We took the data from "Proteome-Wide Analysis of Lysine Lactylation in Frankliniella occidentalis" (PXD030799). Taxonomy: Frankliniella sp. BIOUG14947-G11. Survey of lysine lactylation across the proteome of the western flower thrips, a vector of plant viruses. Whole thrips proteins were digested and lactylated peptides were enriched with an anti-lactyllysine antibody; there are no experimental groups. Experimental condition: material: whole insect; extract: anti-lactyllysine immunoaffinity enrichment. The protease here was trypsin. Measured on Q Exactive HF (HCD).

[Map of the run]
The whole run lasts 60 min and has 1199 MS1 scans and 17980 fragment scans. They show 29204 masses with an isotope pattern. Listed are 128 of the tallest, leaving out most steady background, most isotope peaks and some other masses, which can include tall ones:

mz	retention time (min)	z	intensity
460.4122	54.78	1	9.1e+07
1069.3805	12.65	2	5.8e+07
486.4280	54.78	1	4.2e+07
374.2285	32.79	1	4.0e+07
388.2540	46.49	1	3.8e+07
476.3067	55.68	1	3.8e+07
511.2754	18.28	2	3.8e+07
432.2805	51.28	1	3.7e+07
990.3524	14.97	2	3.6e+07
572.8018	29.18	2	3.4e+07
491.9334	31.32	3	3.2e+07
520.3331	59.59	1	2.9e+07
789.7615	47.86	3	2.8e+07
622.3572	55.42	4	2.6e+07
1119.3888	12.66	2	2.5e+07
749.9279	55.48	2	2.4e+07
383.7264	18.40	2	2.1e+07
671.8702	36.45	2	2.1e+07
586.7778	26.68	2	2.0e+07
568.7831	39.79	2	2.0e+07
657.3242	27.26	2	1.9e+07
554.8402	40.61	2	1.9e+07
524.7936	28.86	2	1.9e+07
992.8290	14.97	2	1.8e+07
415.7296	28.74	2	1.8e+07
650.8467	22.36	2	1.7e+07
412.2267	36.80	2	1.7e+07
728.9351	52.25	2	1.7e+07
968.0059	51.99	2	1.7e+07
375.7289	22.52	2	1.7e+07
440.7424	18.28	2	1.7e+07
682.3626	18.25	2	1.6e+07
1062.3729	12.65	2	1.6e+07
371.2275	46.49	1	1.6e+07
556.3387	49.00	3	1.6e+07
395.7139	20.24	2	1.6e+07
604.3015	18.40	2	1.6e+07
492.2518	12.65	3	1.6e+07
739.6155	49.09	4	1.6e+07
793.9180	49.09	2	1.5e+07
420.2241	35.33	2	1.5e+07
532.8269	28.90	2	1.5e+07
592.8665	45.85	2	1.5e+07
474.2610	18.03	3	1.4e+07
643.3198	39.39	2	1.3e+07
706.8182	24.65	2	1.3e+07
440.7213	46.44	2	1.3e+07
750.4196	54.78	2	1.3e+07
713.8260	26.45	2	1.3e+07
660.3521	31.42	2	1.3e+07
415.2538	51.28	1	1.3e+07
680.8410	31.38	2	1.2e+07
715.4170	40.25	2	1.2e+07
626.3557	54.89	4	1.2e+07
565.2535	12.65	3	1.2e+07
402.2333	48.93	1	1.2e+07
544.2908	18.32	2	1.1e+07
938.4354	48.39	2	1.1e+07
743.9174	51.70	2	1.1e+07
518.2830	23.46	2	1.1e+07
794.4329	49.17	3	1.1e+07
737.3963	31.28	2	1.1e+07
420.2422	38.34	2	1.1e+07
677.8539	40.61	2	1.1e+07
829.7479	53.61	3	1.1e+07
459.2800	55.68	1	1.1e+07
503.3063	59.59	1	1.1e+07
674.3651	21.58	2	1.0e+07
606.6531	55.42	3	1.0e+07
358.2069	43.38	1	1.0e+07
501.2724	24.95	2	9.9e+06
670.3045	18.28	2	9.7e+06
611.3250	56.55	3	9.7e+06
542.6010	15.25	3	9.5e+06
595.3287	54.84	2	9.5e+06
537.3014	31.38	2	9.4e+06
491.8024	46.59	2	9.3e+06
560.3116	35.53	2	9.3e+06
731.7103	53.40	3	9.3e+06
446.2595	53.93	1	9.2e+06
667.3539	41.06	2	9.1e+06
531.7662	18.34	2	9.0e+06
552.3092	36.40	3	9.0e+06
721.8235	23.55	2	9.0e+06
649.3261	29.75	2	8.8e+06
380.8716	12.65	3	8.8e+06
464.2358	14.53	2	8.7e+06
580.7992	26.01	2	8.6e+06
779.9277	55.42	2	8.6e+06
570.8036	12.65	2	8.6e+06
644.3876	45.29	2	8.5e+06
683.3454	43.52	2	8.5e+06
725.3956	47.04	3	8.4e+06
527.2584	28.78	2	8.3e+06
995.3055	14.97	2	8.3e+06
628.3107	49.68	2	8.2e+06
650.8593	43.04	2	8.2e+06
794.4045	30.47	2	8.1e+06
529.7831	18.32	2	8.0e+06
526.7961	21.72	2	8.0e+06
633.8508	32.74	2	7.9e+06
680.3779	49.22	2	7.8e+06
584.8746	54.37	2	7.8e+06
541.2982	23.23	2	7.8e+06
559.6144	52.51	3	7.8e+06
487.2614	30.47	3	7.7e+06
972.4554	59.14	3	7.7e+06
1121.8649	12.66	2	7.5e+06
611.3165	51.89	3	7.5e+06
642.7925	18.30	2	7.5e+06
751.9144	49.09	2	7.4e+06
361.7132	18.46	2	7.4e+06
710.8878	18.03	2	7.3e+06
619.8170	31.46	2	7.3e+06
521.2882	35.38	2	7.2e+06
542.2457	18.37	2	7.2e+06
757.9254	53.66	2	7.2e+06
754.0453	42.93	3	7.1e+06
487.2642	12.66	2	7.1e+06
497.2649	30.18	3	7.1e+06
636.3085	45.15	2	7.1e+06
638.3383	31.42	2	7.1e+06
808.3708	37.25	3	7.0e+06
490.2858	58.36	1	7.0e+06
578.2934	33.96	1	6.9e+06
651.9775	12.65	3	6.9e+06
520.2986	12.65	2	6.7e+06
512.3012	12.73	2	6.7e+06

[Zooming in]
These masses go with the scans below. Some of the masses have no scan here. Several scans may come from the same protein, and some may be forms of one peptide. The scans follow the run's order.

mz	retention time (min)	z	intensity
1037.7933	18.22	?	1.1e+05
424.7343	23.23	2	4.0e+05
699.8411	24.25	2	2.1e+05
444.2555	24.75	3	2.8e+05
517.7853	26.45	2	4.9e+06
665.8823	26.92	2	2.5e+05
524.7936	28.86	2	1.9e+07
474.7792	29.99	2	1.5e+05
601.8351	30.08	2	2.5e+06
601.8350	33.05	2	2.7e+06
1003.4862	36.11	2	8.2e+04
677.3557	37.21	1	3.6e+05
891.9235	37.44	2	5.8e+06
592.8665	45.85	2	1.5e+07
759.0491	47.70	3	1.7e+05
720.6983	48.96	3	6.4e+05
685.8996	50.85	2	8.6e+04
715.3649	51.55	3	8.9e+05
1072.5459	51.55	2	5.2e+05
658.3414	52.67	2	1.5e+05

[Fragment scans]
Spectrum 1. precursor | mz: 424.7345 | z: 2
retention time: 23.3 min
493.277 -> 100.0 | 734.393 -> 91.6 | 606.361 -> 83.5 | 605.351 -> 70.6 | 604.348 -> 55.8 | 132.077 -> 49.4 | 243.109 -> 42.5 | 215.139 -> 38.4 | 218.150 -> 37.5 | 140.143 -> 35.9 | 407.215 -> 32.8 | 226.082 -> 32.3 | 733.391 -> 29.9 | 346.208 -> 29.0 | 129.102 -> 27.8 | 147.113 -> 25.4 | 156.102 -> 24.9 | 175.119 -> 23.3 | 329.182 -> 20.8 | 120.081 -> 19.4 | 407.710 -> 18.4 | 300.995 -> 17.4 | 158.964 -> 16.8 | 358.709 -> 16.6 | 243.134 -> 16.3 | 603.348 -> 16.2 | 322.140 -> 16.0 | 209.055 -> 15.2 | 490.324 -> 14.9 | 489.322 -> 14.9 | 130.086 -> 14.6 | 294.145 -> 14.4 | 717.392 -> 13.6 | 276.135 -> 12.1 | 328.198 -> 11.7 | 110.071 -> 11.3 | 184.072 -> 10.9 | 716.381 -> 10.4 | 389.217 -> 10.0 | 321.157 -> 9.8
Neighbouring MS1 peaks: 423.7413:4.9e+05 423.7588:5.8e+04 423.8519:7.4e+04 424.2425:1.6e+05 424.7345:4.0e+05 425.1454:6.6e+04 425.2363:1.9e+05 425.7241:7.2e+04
Proposed sequence: NQLFQAK (confidence 99%)
Source protein: Myosin heavy chain, muscle isoform X3 (LOC113201709, A0A9C6X1S5, Frankliniella occidentalis)
Fragment assignments: 120.081 = imm F; 129.102 = y1-H2O; 130.086 = y1-NH3; 147.113 = y1; 218.150 = y2; 226.082 = b2-NH3; 243.109 = b2; 328.198 = a3; 329.182 = y3-NH3; 346.208 = y3; 389.217 = int(QLF); 493.277 = y4; 606.361 = y5; 717.392 = y6-NH3

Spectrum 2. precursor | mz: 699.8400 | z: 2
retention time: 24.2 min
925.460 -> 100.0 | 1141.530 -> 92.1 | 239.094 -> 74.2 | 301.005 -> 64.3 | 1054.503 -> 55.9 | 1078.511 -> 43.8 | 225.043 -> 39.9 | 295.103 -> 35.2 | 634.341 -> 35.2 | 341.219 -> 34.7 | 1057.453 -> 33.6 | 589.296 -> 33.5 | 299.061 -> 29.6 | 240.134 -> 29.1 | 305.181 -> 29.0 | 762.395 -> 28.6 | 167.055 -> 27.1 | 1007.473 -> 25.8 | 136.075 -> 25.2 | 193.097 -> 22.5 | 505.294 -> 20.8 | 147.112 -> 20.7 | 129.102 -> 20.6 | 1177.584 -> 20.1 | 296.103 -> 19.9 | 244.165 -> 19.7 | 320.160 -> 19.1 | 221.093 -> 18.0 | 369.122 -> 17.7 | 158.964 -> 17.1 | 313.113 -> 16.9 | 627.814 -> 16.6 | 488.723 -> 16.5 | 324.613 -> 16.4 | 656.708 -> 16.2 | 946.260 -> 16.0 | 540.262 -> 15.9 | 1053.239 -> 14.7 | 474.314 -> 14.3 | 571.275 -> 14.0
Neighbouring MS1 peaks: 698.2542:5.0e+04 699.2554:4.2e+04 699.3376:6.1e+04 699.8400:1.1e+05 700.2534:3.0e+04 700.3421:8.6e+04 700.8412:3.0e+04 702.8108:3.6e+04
Proposed sequence: GSLSEYQEK[Lactyl]SAK (confidence 90%)
Source protein: Myosin heavy chain, muscle isoform X3 (LOC113201709, A0A9C6X1S5, Frankliniella occidentalis)
Fragment assignments: 129.102 = y1-H2O; 136.075 = imm Y; 147.112 = y1; 240.134 = b3-H2O; 305.181 = y3; 505.294 = y4; 571.275 = y9²⁺; 627.814 = y10²⁺; 634.341 = y5; 762.395 = y6; 925.460 = y7; 1054.503 = y8; 1141.530 = y9

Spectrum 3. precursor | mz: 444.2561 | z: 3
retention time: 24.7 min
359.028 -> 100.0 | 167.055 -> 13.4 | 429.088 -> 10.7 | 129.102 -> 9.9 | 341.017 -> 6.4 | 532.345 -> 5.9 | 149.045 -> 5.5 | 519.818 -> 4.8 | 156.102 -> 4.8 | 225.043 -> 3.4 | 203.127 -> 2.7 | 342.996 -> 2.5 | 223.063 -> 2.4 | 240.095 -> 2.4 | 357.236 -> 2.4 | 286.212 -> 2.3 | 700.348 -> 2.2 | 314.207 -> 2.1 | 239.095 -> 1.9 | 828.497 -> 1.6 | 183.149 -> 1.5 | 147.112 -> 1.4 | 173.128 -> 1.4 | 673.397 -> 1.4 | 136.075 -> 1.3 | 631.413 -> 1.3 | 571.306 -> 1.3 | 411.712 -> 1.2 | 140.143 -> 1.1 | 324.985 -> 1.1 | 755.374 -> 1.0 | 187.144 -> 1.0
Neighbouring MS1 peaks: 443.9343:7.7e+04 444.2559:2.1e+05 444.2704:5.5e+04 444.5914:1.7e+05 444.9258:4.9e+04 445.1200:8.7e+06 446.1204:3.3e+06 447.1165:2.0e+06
Proposed sequence: K[Lactyl]LEQEVSGLKK (confidence 40%); else another sequence or form (confidence 60%)
Source protein: Myosin heavy chain, muscle isoform X3 (LOC113201709, A0A9C6X1S5, Frankliniella occidentalis), if the peptide is right
Fragment assignments: 129.102 = y1-H2O; 147.112 = y1; 173.128 = a1; 286.212 = a2; 314.207 = b2; 532.345 = y5; 571.306 = b4; 631.413 = y6; 700.348 = b5

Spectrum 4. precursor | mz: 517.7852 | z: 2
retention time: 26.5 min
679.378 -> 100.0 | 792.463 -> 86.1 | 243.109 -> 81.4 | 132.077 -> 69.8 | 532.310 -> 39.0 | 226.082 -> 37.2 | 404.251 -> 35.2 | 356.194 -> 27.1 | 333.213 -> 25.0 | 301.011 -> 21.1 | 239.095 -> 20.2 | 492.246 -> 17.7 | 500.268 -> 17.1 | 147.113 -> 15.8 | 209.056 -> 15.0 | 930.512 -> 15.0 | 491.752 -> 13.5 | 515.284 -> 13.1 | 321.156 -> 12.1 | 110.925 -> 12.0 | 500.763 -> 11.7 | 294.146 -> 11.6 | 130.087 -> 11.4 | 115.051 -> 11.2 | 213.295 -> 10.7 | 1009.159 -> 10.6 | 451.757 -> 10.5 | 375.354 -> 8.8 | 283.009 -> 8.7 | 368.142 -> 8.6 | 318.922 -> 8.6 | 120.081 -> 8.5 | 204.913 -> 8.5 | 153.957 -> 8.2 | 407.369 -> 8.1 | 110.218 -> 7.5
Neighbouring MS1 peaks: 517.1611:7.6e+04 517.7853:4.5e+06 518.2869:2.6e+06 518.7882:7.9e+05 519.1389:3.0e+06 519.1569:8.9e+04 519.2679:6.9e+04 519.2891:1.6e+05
Relative to scan 1, the neutral mass is about 186.10 Da heavier. Shared peaks include scan 1's b2 and y1. Shifted by that mass: that scan's y2 to 404.251 (y3 here), y3 to 532.310 (y4 here), y4 to 679.378 (y5 here), y5 to 792.463 (y6 here).
Proposed sequence: NQLFQAK[Carboxymethyl]K (confidence 75%); else another sequence or form (confidence 25%)
Source protein: Myosin heavy chain, muscle isoform X3 (LOC113201709, A0A9C6X1S5, Frankliniella occidentalis), if the peptide is right
Fragment assignments: 120.081 = imm F; 130.087 = y1-NH3; 147.113 = y1; 226.082 = b2-NH3; 243.109 = b2; 333.213 = y2; 356.194 = b3; 404.251 = y3; 515.284 = y4-NH3; 532.310 = y4; 679.378 = y5; 792.463 = y6

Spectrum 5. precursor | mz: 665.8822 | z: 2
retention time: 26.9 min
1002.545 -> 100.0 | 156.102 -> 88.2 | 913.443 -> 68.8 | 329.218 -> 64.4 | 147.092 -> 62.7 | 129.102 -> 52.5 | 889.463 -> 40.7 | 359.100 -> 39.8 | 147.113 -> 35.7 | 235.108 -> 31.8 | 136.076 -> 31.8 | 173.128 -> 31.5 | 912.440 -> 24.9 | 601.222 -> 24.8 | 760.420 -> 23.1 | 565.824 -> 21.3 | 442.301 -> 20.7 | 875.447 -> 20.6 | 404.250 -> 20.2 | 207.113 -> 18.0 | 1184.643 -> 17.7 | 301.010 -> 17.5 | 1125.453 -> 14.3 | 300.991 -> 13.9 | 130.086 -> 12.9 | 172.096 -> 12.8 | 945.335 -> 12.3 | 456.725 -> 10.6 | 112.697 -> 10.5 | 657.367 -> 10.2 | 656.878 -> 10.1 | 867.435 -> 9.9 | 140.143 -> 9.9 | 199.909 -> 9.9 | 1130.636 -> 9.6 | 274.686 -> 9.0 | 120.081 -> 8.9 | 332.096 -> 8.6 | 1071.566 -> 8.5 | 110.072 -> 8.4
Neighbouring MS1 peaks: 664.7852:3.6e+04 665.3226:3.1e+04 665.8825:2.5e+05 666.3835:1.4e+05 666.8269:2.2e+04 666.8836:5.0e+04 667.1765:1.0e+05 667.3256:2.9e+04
Proposed sequence: unassigned

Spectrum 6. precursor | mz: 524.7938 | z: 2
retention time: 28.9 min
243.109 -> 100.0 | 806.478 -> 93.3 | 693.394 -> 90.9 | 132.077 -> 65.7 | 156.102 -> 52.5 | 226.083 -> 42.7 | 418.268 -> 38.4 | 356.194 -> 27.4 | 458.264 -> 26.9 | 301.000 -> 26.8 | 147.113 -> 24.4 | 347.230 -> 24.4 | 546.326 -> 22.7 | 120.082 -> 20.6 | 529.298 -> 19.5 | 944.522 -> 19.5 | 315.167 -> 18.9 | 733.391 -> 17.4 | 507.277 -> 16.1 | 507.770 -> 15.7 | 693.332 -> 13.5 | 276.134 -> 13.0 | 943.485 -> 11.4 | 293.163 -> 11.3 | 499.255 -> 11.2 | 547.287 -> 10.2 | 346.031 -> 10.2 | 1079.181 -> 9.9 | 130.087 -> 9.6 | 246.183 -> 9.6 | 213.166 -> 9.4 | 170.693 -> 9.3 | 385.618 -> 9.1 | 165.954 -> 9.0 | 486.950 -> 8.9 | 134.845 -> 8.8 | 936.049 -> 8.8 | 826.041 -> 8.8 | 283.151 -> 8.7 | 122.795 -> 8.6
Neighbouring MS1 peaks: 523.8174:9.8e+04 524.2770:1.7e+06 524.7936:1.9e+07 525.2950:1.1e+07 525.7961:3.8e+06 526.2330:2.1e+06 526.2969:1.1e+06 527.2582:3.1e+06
Compared with scan 1, the neutral mass is about 200.12 Da heavier. Shared peaks include that scan's b2 and y1. Moved by the same mass: scan 1's y2 to 418.268 (y3 here), y3 to 546.326 (y4 here), y4 to 693.394 (y5 here), y5 to 806.478 (y6 here).
Proposed sequence: NQLFQAK[Lactyl]K (confidence 90%)
Source protein: Myosin heavy chain, muscle isoform X3 (LOC113201709, A0A9C6X1S5, Frankliniella occidentalis)
Fragment assignments: 120.082 = imm F; 130.087 = y1-NH3; 147.113 = y1; 226.083 = b2-NH3; 243.109 = b2; 276.134 = int(FQ); 347.230 = y2; 356.194 = b3; 418.268 = y3; 529.298 = y4-NH3; 546.326 = y4; 547.287 = int(FQAK[Lactyl]); 693.394 = y5; 806.478 = y6

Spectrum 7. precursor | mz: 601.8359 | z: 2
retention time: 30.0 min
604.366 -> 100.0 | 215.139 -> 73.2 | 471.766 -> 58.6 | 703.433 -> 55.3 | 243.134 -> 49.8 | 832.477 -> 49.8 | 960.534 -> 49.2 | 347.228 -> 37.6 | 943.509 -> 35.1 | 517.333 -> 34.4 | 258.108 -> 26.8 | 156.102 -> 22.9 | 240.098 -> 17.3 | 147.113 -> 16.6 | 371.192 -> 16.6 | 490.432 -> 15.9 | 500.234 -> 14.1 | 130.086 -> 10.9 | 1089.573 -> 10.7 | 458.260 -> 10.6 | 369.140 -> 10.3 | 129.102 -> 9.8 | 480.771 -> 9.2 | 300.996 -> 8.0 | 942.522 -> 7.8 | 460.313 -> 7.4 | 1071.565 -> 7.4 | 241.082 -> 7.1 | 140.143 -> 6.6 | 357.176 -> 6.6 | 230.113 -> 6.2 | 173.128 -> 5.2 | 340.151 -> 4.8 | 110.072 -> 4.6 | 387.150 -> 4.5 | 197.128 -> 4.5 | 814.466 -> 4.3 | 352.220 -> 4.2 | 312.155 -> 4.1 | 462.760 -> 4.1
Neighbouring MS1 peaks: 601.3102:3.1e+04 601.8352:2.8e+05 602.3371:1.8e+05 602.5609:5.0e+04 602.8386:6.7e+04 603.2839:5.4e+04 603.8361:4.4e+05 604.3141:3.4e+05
Proposed sequence: LEQEVSGLK[Lactyl]K (confidence 90%)
Source protein: Myosin heavy chain, muscle isoform X3 (LOC113201709, A0A9C6X1S5, Frankliniella occidentalis)
Fragment assignments: 129.102 = y1-H2O; 130.086 = y1-NH3; 147.113 = y1; 215.139 = a2; 230.113 = int(EQ-CO); 240.098 = int(EQ-H2O); 243.134 = b2; 258.108 = int(EQ); 347.228 = y2; 352.220 = y6²⁺; 357.176 = int(QEV); 369.140 = int(EQE-H2O); 371.192 = b3; 387.150 = int(EQE); 458.260 = int(SGLK[Lactyl]); 460.313 = y3; 471.766 = y8-H2O²⁺; 480.771 = y8²⁺; 500.234 = b4; 517.333 = y4; 604.366 = y5; 703.433 = y6; 814.466 = y7-H2O; 832.477 = y7; 942.522 = y8-H2O; 943.509 = y8-NH3; 960.534 = y8; 1071.565 = y9-H2O; 1089.573 = y9

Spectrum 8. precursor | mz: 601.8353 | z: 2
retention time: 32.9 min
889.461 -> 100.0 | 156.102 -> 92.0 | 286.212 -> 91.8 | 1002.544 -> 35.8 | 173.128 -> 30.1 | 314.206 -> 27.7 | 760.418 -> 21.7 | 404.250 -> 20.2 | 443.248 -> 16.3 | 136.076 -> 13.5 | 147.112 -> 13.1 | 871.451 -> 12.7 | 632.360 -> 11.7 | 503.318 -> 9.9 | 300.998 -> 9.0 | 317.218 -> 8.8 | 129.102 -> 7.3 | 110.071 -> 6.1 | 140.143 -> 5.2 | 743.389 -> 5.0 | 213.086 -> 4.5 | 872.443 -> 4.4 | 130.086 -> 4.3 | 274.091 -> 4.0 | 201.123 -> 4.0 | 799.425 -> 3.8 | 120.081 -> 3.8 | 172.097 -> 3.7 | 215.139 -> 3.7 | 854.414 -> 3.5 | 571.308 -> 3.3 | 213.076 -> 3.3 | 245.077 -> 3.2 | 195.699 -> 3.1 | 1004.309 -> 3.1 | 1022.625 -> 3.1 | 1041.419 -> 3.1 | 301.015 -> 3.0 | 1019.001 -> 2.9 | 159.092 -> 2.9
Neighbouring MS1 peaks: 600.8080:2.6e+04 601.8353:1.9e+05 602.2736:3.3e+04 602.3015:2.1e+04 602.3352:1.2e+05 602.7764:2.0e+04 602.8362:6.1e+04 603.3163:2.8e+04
Proposed sequence: K[Lactyl]LEQEVSGLK (confidence 90%)
Source protein: Myosin heavy chain, muscle isoform X3 (LOC113201709, A0A9C6X1S5, Frankliniella occidentalis)
Fragment assignments: 129.102 = y1-H2O; 130.086 = y1-NH3; 147.112 = y1; 173.128 = a1; 286.212 = a2; 314.206 = b2; 317.218 = y3; 404.250 = y4; 443.248 = b3; 503.318 = y5; 571.308 = b4; 632.360 = y6; 743.389 = y7-NH3; 760.418 = y7; 799.425 = b6; 871.451 = y8-H2O; 889.461 = y8; 1002.544 = y9

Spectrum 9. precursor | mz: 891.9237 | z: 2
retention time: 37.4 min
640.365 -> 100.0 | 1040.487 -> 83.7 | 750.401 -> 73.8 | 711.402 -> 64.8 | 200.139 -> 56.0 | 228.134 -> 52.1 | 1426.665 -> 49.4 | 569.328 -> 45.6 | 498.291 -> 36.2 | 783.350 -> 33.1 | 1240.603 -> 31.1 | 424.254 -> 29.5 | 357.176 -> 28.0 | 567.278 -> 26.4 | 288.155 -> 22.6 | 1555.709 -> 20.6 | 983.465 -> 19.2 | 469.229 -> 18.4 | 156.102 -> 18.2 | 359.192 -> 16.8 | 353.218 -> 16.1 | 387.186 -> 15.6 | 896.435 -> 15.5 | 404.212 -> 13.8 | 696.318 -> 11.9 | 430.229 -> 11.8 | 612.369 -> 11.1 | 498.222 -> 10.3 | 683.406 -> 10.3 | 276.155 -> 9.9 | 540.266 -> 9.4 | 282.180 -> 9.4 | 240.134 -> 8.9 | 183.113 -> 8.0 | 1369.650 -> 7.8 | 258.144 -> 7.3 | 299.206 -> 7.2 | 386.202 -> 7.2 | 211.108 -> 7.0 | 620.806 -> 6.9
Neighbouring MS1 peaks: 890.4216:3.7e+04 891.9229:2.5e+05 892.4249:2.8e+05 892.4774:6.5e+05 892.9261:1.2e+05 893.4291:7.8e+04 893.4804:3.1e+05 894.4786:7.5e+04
Proposed sequence: NLEGEK[Lactyl]GSLSEYQEK (confidence 90%)
Source protein: Myosin heavy chain, muscle isoform X3 (LOC113201709, A0A9C6X1S5, Frankliniella occidentalis)
Fragment assignments: 200.139 = a2; 211.108 = b2-NH3; 228.134 = b2; 258.144 = y2-H2O; 276.155 = y2; 288.155 = int(SLS); 357.176 = b3; 386.202 = y3-H2O; 387.186 = y3-NH3; 404.212 = y3; 567.278 = y4; 620.806 = y10²⁺; 696.318 = y5; 783.350 = y6; 896.435 = y7; 983.465 = y8; 1040.487 = y9; 1240.603 = y10; 1369.650 = y11; 1426.665 = y12; 1555.709 = y13

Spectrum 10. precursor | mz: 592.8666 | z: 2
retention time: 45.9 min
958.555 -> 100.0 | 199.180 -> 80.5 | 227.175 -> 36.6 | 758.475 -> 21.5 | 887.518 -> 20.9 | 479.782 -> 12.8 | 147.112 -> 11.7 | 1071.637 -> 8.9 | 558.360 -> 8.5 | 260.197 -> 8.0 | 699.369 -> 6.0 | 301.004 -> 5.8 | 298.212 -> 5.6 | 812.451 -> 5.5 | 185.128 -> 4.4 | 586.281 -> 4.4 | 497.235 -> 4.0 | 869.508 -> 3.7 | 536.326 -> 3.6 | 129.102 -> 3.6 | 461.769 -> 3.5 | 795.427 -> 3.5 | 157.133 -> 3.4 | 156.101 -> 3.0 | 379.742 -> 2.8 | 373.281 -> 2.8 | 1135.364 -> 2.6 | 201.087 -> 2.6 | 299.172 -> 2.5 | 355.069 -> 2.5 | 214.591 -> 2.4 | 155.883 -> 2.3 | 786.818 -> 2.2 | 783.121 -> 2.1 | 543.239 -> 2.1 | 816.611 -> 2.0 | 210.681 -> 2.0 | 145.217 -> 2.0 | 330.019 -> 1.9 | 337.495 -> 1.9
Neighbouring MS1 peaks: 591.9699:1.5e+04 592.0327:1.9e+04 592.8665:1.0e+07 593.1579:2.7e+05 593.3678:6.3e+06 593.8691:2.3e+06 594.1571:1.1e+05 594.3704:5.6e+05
Proposed sequence: LLAEK[Lactyl]NALLK (confidence 90%)
Source protein: Myosin heavy chain, muscle isoform X3 (LOC113201709, A0A9C6X1S5, Frankliniella occidentalis)
Fragment assignments: 129.102 = y1-H2O; 147.112 = y1; 157.133 = int(LA-CO); 185.128 = int(LA); 199.180 = a2; 201.087 = int(AE); 227.175 = b2; 260.197 = y2; 298.212 = b3; 299.172 = int(NAL); 373.281 = y3; 379.742 = y6²⁺; 479.782 = y8²⁺; 536.326 = y9²⁺; 558.360 = y5; 758.475 = y6; 795.427 = b7-NH3; 812.451 = b7; 869.508 = y7-H2O; 887.518 = y7; 958.555 = y8; 1071.637 = y9

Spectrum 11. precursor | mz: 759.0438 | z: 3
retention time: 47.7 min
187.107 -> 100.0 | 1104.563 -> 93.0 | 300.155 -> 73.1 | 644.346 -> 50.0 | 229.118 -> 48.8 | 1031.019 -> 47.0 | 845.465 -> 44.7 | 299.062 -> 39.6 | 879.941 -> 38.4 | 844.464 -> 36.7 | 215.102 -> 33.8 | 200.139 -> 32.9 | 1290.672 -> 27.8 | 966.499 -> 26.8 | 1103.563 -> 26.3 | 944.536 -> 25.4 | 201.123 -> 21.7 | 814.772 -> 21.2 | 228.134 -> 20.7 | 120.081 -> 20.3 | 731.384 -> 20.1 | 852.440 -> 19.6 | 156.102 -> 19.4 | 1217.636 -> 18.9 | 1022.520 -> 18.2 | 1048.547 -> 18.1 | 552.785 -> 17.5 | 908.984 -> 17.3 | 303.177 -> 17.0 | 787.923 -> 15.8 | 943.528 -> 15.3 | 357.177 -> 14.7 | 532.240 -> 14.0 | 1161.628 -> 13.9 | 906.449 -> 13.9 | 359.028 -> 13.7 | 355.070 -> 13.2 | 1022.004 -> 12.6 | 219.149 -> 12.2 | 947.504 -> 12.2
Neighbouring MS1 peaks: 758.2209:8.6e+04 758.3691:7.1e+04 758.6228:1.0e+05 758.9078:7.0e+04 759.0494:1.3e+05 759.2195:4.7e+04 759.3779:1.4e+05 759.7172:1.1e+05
Proposed sequence: DVEDLELNLQK[Lactyl]SEQDKATK (confidence 25%); else DVEDLELNLQKSEQDKATK[Lactyl] (confidence 10%); else another sequence or form (confidence 65%)
Positional isomers that this scan does not fully resolve.
Source protein: Myosin heavy chain, muscle isoform X3 (LOC113201709, A0A9C6X1S5, Frankliniella occidentalis), if the peptide is right
Fragment assignments for the first candidate: 187.107 = a2; 215.102 = b2; 357.177 = int(ELN); 731.384 = y12²⁺; 787.923 = y13²⁺; 852.440 = y14²⁺; 906.449 = y8; 908.984 = y15²⁺; 966.499 = y16²⁺; 1031.019 = y17²⁺

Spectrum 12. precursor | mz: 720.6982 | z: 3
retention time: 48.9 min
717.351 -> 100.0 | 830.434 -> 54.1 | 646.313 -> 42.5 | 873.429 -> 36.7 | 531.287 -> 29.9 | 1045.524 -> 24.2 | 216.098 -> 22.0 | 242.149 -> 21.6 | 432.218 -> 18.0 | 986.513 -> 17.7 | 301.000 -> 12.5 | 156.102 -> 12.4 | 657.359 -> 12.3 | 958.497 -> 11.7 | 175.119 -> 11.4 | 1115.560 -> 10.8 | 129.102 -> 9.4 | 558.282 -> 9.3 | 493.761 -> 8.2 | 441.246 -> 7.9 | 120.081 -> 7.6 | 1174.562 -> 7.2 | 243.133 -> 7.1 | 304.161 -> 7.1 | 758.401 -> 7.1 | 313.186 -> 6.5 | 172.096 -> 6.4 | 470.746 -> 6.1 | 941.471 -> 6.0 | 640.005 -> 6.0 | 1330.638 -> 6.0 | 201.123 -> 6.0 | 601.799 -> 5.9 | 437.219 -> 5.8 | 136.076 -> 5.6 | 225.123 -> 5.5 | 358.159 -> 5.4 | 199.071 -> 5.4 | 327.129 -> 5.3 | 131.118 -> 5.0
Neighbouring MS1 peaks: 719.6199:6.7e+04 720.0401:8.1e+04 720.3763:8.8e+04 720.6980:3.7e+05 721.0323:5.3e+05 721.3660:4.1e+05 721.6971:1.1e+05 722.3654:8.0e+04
Proposed sequence: LQAQ[Deamidated]K[hydroxyisobutyryl]TDLESQLADVQER as its M+1 isotope (confidence 50%); else LQAQK[hydroxyisobutyryl]TDLESQLADVQER as its M+2 isotope (confidence 35%)
A deamidated peptide is hard to tell from a heavier isotope of the unmodified one.
Source protein: Myosin heavy chain, muscle isoform X3 (LOC113201709, A0A9C6X1S5, Frankliniella occidentalis)
Fragment assignments for the first candidate: 175.119 = y1; 216.098 = int(SQ); 225.123 = b2-NH3; 242.149 = b2; 243.133 = int(LE); 304.161 = y2; 313.186 = b3; 358.159 = int(DLE); 432.218 = y3; 470.746 = y8-H2O²⁺; 531.287 = y4; 646.313 = y5; 717.351 = y6; 830.434 = y7; 941.471 = y8-NH3; 958.497 = y8; 1045.524 = y9; 1174.562 = y10

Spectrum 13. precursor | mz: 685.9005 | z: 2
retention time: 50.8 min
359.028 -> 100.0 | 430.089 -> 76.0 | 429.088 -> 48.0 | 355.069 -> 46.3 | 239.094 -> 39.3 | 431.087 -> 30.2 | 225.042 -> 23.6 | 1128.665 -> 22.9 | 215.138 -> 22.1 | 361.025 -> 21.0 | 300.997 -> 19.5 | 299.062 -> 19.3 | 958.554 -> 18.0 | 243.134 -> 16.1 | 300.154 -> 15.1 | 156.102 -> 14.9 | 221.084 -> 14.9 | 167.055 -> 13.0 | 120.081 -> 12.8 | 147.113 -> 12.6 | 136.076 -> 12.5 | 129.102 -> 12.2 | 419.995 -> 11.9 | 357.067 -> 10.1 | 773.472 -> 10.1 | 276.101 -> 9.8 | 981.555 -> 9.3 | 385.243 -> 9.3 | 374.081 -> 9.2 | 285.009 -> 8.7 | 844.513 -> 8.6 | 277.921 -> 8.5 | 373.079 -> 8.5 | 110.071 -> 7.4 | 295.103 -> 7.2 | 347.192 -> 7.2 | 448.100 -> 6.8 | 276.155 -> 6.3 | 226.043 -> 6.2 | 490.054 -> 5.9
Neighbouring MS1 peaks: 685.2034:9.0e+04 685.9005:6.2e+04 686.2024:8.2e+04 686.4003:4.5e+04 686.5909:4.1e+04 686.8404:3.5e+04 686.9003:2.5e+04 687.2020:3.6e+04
Proposed sequence: LEGLNAK[Lactyl]LLAEK (confidence 90%)
Source protein: Myosin heavy chain, muscle isoform X3 (LOC113201709, A0A9C6X1S5, Frankliniella occidentalis)
Fragment assignments: 129.102 = y1-H2O; 147.113 = y1; 215.138 = a2; 243.134 = b2; 276.155 = y2; 300.154 = b3; 347.192 = y3; 773.472 = y6; 844.513 = y7; 958.554 = y8; 1128.665 = y10

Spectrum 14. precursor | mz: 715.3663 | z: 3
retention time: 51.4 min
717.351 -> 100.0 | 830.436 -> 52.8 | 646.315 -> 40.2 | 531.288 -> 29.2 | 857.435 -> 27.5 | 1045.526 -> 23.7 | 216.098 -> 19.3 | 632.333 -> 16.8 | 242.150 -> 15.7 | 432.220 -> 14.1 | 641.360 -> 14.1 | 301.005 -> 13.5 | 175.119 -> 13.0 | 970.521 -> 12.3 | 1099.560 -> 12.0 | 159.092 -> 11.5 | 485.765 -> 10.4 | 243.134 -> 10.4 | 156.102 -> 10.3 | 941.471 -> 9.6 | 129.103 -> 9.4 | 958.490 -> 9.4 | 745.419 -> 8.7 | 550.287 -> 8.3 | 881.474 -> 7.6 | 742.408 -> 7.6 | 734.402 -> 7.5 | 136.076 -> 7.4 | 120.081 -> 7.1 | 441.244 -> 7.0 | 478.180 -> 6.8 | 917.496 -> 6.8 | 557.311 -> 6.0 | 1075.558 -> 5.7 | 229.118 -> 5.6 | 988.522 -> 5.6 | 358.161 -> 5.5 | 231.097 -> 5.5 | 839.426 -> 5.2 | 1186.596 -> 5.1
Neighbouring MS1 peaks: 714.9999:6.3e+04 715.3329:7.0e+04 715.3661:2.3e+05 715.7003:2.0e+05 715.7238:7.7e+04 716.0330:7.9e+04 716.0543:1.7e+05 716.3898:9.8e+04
Proposed sequence: LQAQK[Lactyl]TDLESQLADVQER (confidence 85%); else another sequence or form (confidence 15%)
Source protein: Myosin heavy chain, muscle isoform X3 (LOC113201709, A0A9C6X1S5, Frankliniella occidentalis)
Fragment assignments: 175.119 = y1; 216.098 = int(SQ); 229.118 = int(DL); 242.150 = b2; 243.134 = int(LE); 358.161 = int(DLE); 432.220 = y3; 441.244 = b4; 485.765 = b8²⁺; 531.288 = y4; 550.287 = b9²⁺; 641.360 = b5; 646.315 = y5; 717.351 = y6; 742.408 = b6; 830.436 = y7; 839.426 = b7-H2O; 857.435 = b7; 941.471 = y8-NH3; 958.490 = y8; 970.521 = b8; 1045.526 = y9; 1099.560 = b9; 1186.596 = b10

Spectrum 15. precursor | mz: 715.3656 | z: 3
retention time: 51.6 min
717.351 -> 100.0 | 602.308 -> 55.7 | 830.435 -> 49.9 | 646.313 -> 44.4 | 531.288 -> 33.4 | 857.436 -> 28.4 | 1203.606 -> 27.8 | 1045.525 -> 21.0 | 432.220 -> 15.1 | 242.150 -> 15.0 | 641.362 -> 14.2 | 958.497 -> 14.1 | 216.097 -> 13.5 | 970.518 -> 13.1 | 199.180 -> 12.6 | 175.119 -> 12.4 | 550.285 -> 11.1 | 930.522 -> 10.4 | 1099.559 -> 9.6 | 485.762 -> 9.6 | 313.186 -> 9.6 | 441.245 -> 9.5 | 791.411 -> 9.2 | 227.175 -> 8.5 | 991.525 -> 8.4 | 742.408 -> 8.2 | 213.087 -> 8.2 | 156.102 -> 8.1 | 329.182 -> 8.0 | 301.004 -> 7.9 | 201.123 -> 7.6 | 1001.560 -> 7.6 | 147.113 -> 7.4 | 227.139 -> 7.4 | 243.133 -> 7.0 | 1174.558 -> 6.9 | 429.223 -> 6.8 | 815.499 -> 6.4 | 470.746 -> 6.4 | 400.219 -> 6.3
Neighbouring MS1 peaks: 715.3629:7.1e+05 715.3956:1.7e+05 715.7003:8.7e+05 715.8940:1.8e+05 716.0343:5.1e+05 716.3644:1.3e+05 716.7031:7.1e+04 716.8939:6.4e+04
The same precursor as scan 14 and at about the same time. Recurring here: that scan's y1, y3, y4, y5, y6, y7, y8 and y9.
Proposed sequence: LQAQK[Lactyl]TDLESQLADVQER (confidence 90%)
Source protein: Myosin heavy chain, muscle isoform X3 (LOC113201709, A0A9C6X1S5, Frankliniella occidentalis)
Fragment assignments: 175.119 = y1; 216.097 = int(SQ); 242.150 = b2; 243.133 = int(LE); 313.186 = b3; 329.182 = int(QK[Lactyl]); 400.219 = int(AQK[Lactyl]); 429.223 = b7²⁺; 432.220 = y3; 441.245 = b4; 470.746 = y8-H2O²⁺; 485.762 = b8²⁺; 531.288 = y4; 550.285 = b9²⁺; 641.362 = b5; 646.313 = y5; 717.351 = y6; 742.408 = b6; 830.435 = y7; 857.436 = b7; 958.497 = y8; 970.518 = b8; 1045.525 = y9; 1099.559 = b9; 1174.558 = y10

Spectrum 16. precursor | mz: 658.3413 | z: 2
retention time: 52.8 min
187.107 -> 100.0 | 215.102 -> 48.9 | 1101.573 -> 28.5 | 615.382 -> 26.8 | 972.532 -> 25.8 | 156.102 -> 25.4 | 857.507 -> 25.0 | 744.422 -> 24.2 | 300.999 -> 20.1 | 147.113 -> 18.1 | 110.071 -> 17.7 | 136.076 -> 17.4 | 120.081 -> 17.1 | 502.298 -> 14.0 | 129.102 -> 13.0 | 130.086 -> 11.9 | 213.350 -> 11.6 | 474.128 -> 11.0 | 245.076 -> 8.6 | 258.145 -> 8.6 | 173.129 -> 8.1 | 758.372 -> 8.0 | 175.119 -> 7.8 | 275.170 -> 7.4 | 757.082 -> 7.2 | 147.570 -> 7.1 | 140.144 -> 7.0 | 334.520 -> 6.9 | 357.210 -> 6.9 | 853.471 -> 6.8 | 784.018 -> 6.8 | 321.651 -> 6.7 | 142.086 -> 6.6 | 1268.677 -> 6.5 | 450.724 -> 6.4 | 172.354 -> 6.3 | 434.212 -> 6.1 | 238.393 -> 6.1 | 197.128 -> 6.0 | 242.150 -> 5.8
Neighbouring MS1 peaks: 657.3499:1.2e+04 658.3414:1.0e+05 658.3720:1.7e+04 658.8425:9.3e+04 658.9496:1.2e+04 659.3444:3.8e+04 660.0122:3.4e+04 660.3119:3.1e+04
Proposed sequence: DVEDLELNLQK (confidence 99%)
Source protein: Myosin heavy chain, muscle isoform X3 (LOC113201709, A0A9C6X1S5, Frankliniella occidentalis)
Fragment assignments: 129.102 = y1-H2O; 130.086 = y1-NH3; 147.113 = y1; 187.107 = a2; 215.102 = b2; 242.150 = int(LQ); 245.076 = int(ED); 258.145 = y2-NH3; 275.170 = y2; 502.298 = y4; 615.382 = y5; 744.422 = y6; 857.507 = y7; 972.532 = y8; 1101.573 = y9

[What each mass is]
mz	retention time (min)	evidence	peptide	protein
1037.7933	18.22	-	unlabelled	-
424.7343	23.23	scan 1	NQLFQAK	Myosin heavy chain, muscle isoform X3 (A0A9C6X1S5)
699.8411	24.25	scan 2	GSLSEYQEK[Lactyl]SAK	Myosin heavy chain, muscle isoform X3 (A0A9C6X1S5)
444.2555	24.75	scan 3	K[Lactyl]LEQEVSGLKK (only a guess)	Myosin heavy chain, muscle isoform X3 (A0A9C6X1S5), if the peptide is right
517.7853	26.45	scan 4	NQLFQAK[Carboxymethyl]K (uncertain)	Myosin heavy chain, muscle isoform X3 (A0A9C6X1S5), if the peptide is right
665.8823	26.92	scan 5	unlabelled	-
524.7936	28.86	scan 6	NQLFQAK[Lactyl]K	Myosin heavy chain, muscle isoform X3 (A0A9C6X1S5)
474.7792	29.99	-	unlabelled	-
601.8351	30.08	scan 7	LEQEVSGLK[Lactyl]K	Myosin heavy chain, muscle isoform X3 (A0A9C6X1S5)
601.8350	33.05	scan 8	K[Lactyl]LEQEVSGLK	Myosin heavy chain, muscle isoform X3 (A0A9C6X1S5)
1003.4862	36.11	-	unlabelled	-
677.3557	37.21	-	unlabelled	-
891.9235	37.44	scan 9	NLEGEK[Lactyl]GSLSEYQEK	Myosin heavy chain, muscle isoform X3 (A0A9C6X1S5)
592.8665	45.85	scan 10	LLAEK[Lactyl]NALLK	Myosin heavy chain, muscle isoform X3 (A0A9C6X1S5)
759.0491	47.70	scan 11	DVEDLELNLQK[Lactyl]SEQDKATK (only a guess)	Myosin heavy chain, muscle isoform X3 (A0A9C6X1S5), if the peptide is right
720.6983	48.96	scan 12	LQAQ[Deamidated]K[hydroxyisobutyryl]TDLESQLADVQER as its M+1 isotope (uncertain)	Myosin heavy chain, muscle isoform X3 (A0A9C6X1S5)
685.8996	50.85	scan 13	LEGLNAK[Lactyl]LLAEK	Myosin heavy chain, muscle isoform X3 (A0A9C6X1S5)
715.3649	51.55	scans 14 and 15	LQAQK[Lactyl]TDLESQLADVQER	Myosin heavy chain, muscle isoform X3 (A0A9C6X1S5)
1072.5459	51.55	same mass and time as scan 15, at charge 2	LQAQK[Lactyl]TDLESQLADVQER	Myosin heavy chain, muscle isoform X3 (A0A9C6X1S5)
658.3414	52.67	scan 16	DVEDLELNLQK	Myosin heavy chain, muscle isoform X3 (A0A9C6X1S5)

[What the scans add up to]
- Scans 1, 2, 6, 7, 8, 9, 10, 12, 13, 14, 15 and 16: 10 peptides of Myosin heavy chain, muscle isoform X3 (LOC113201709, A0A9C6X1S5, Frankliniella occidentalis). These scans cover residues 879-931 and 940-969 of its 1968 residues. Scans 3, 4 and 11 may belong here too.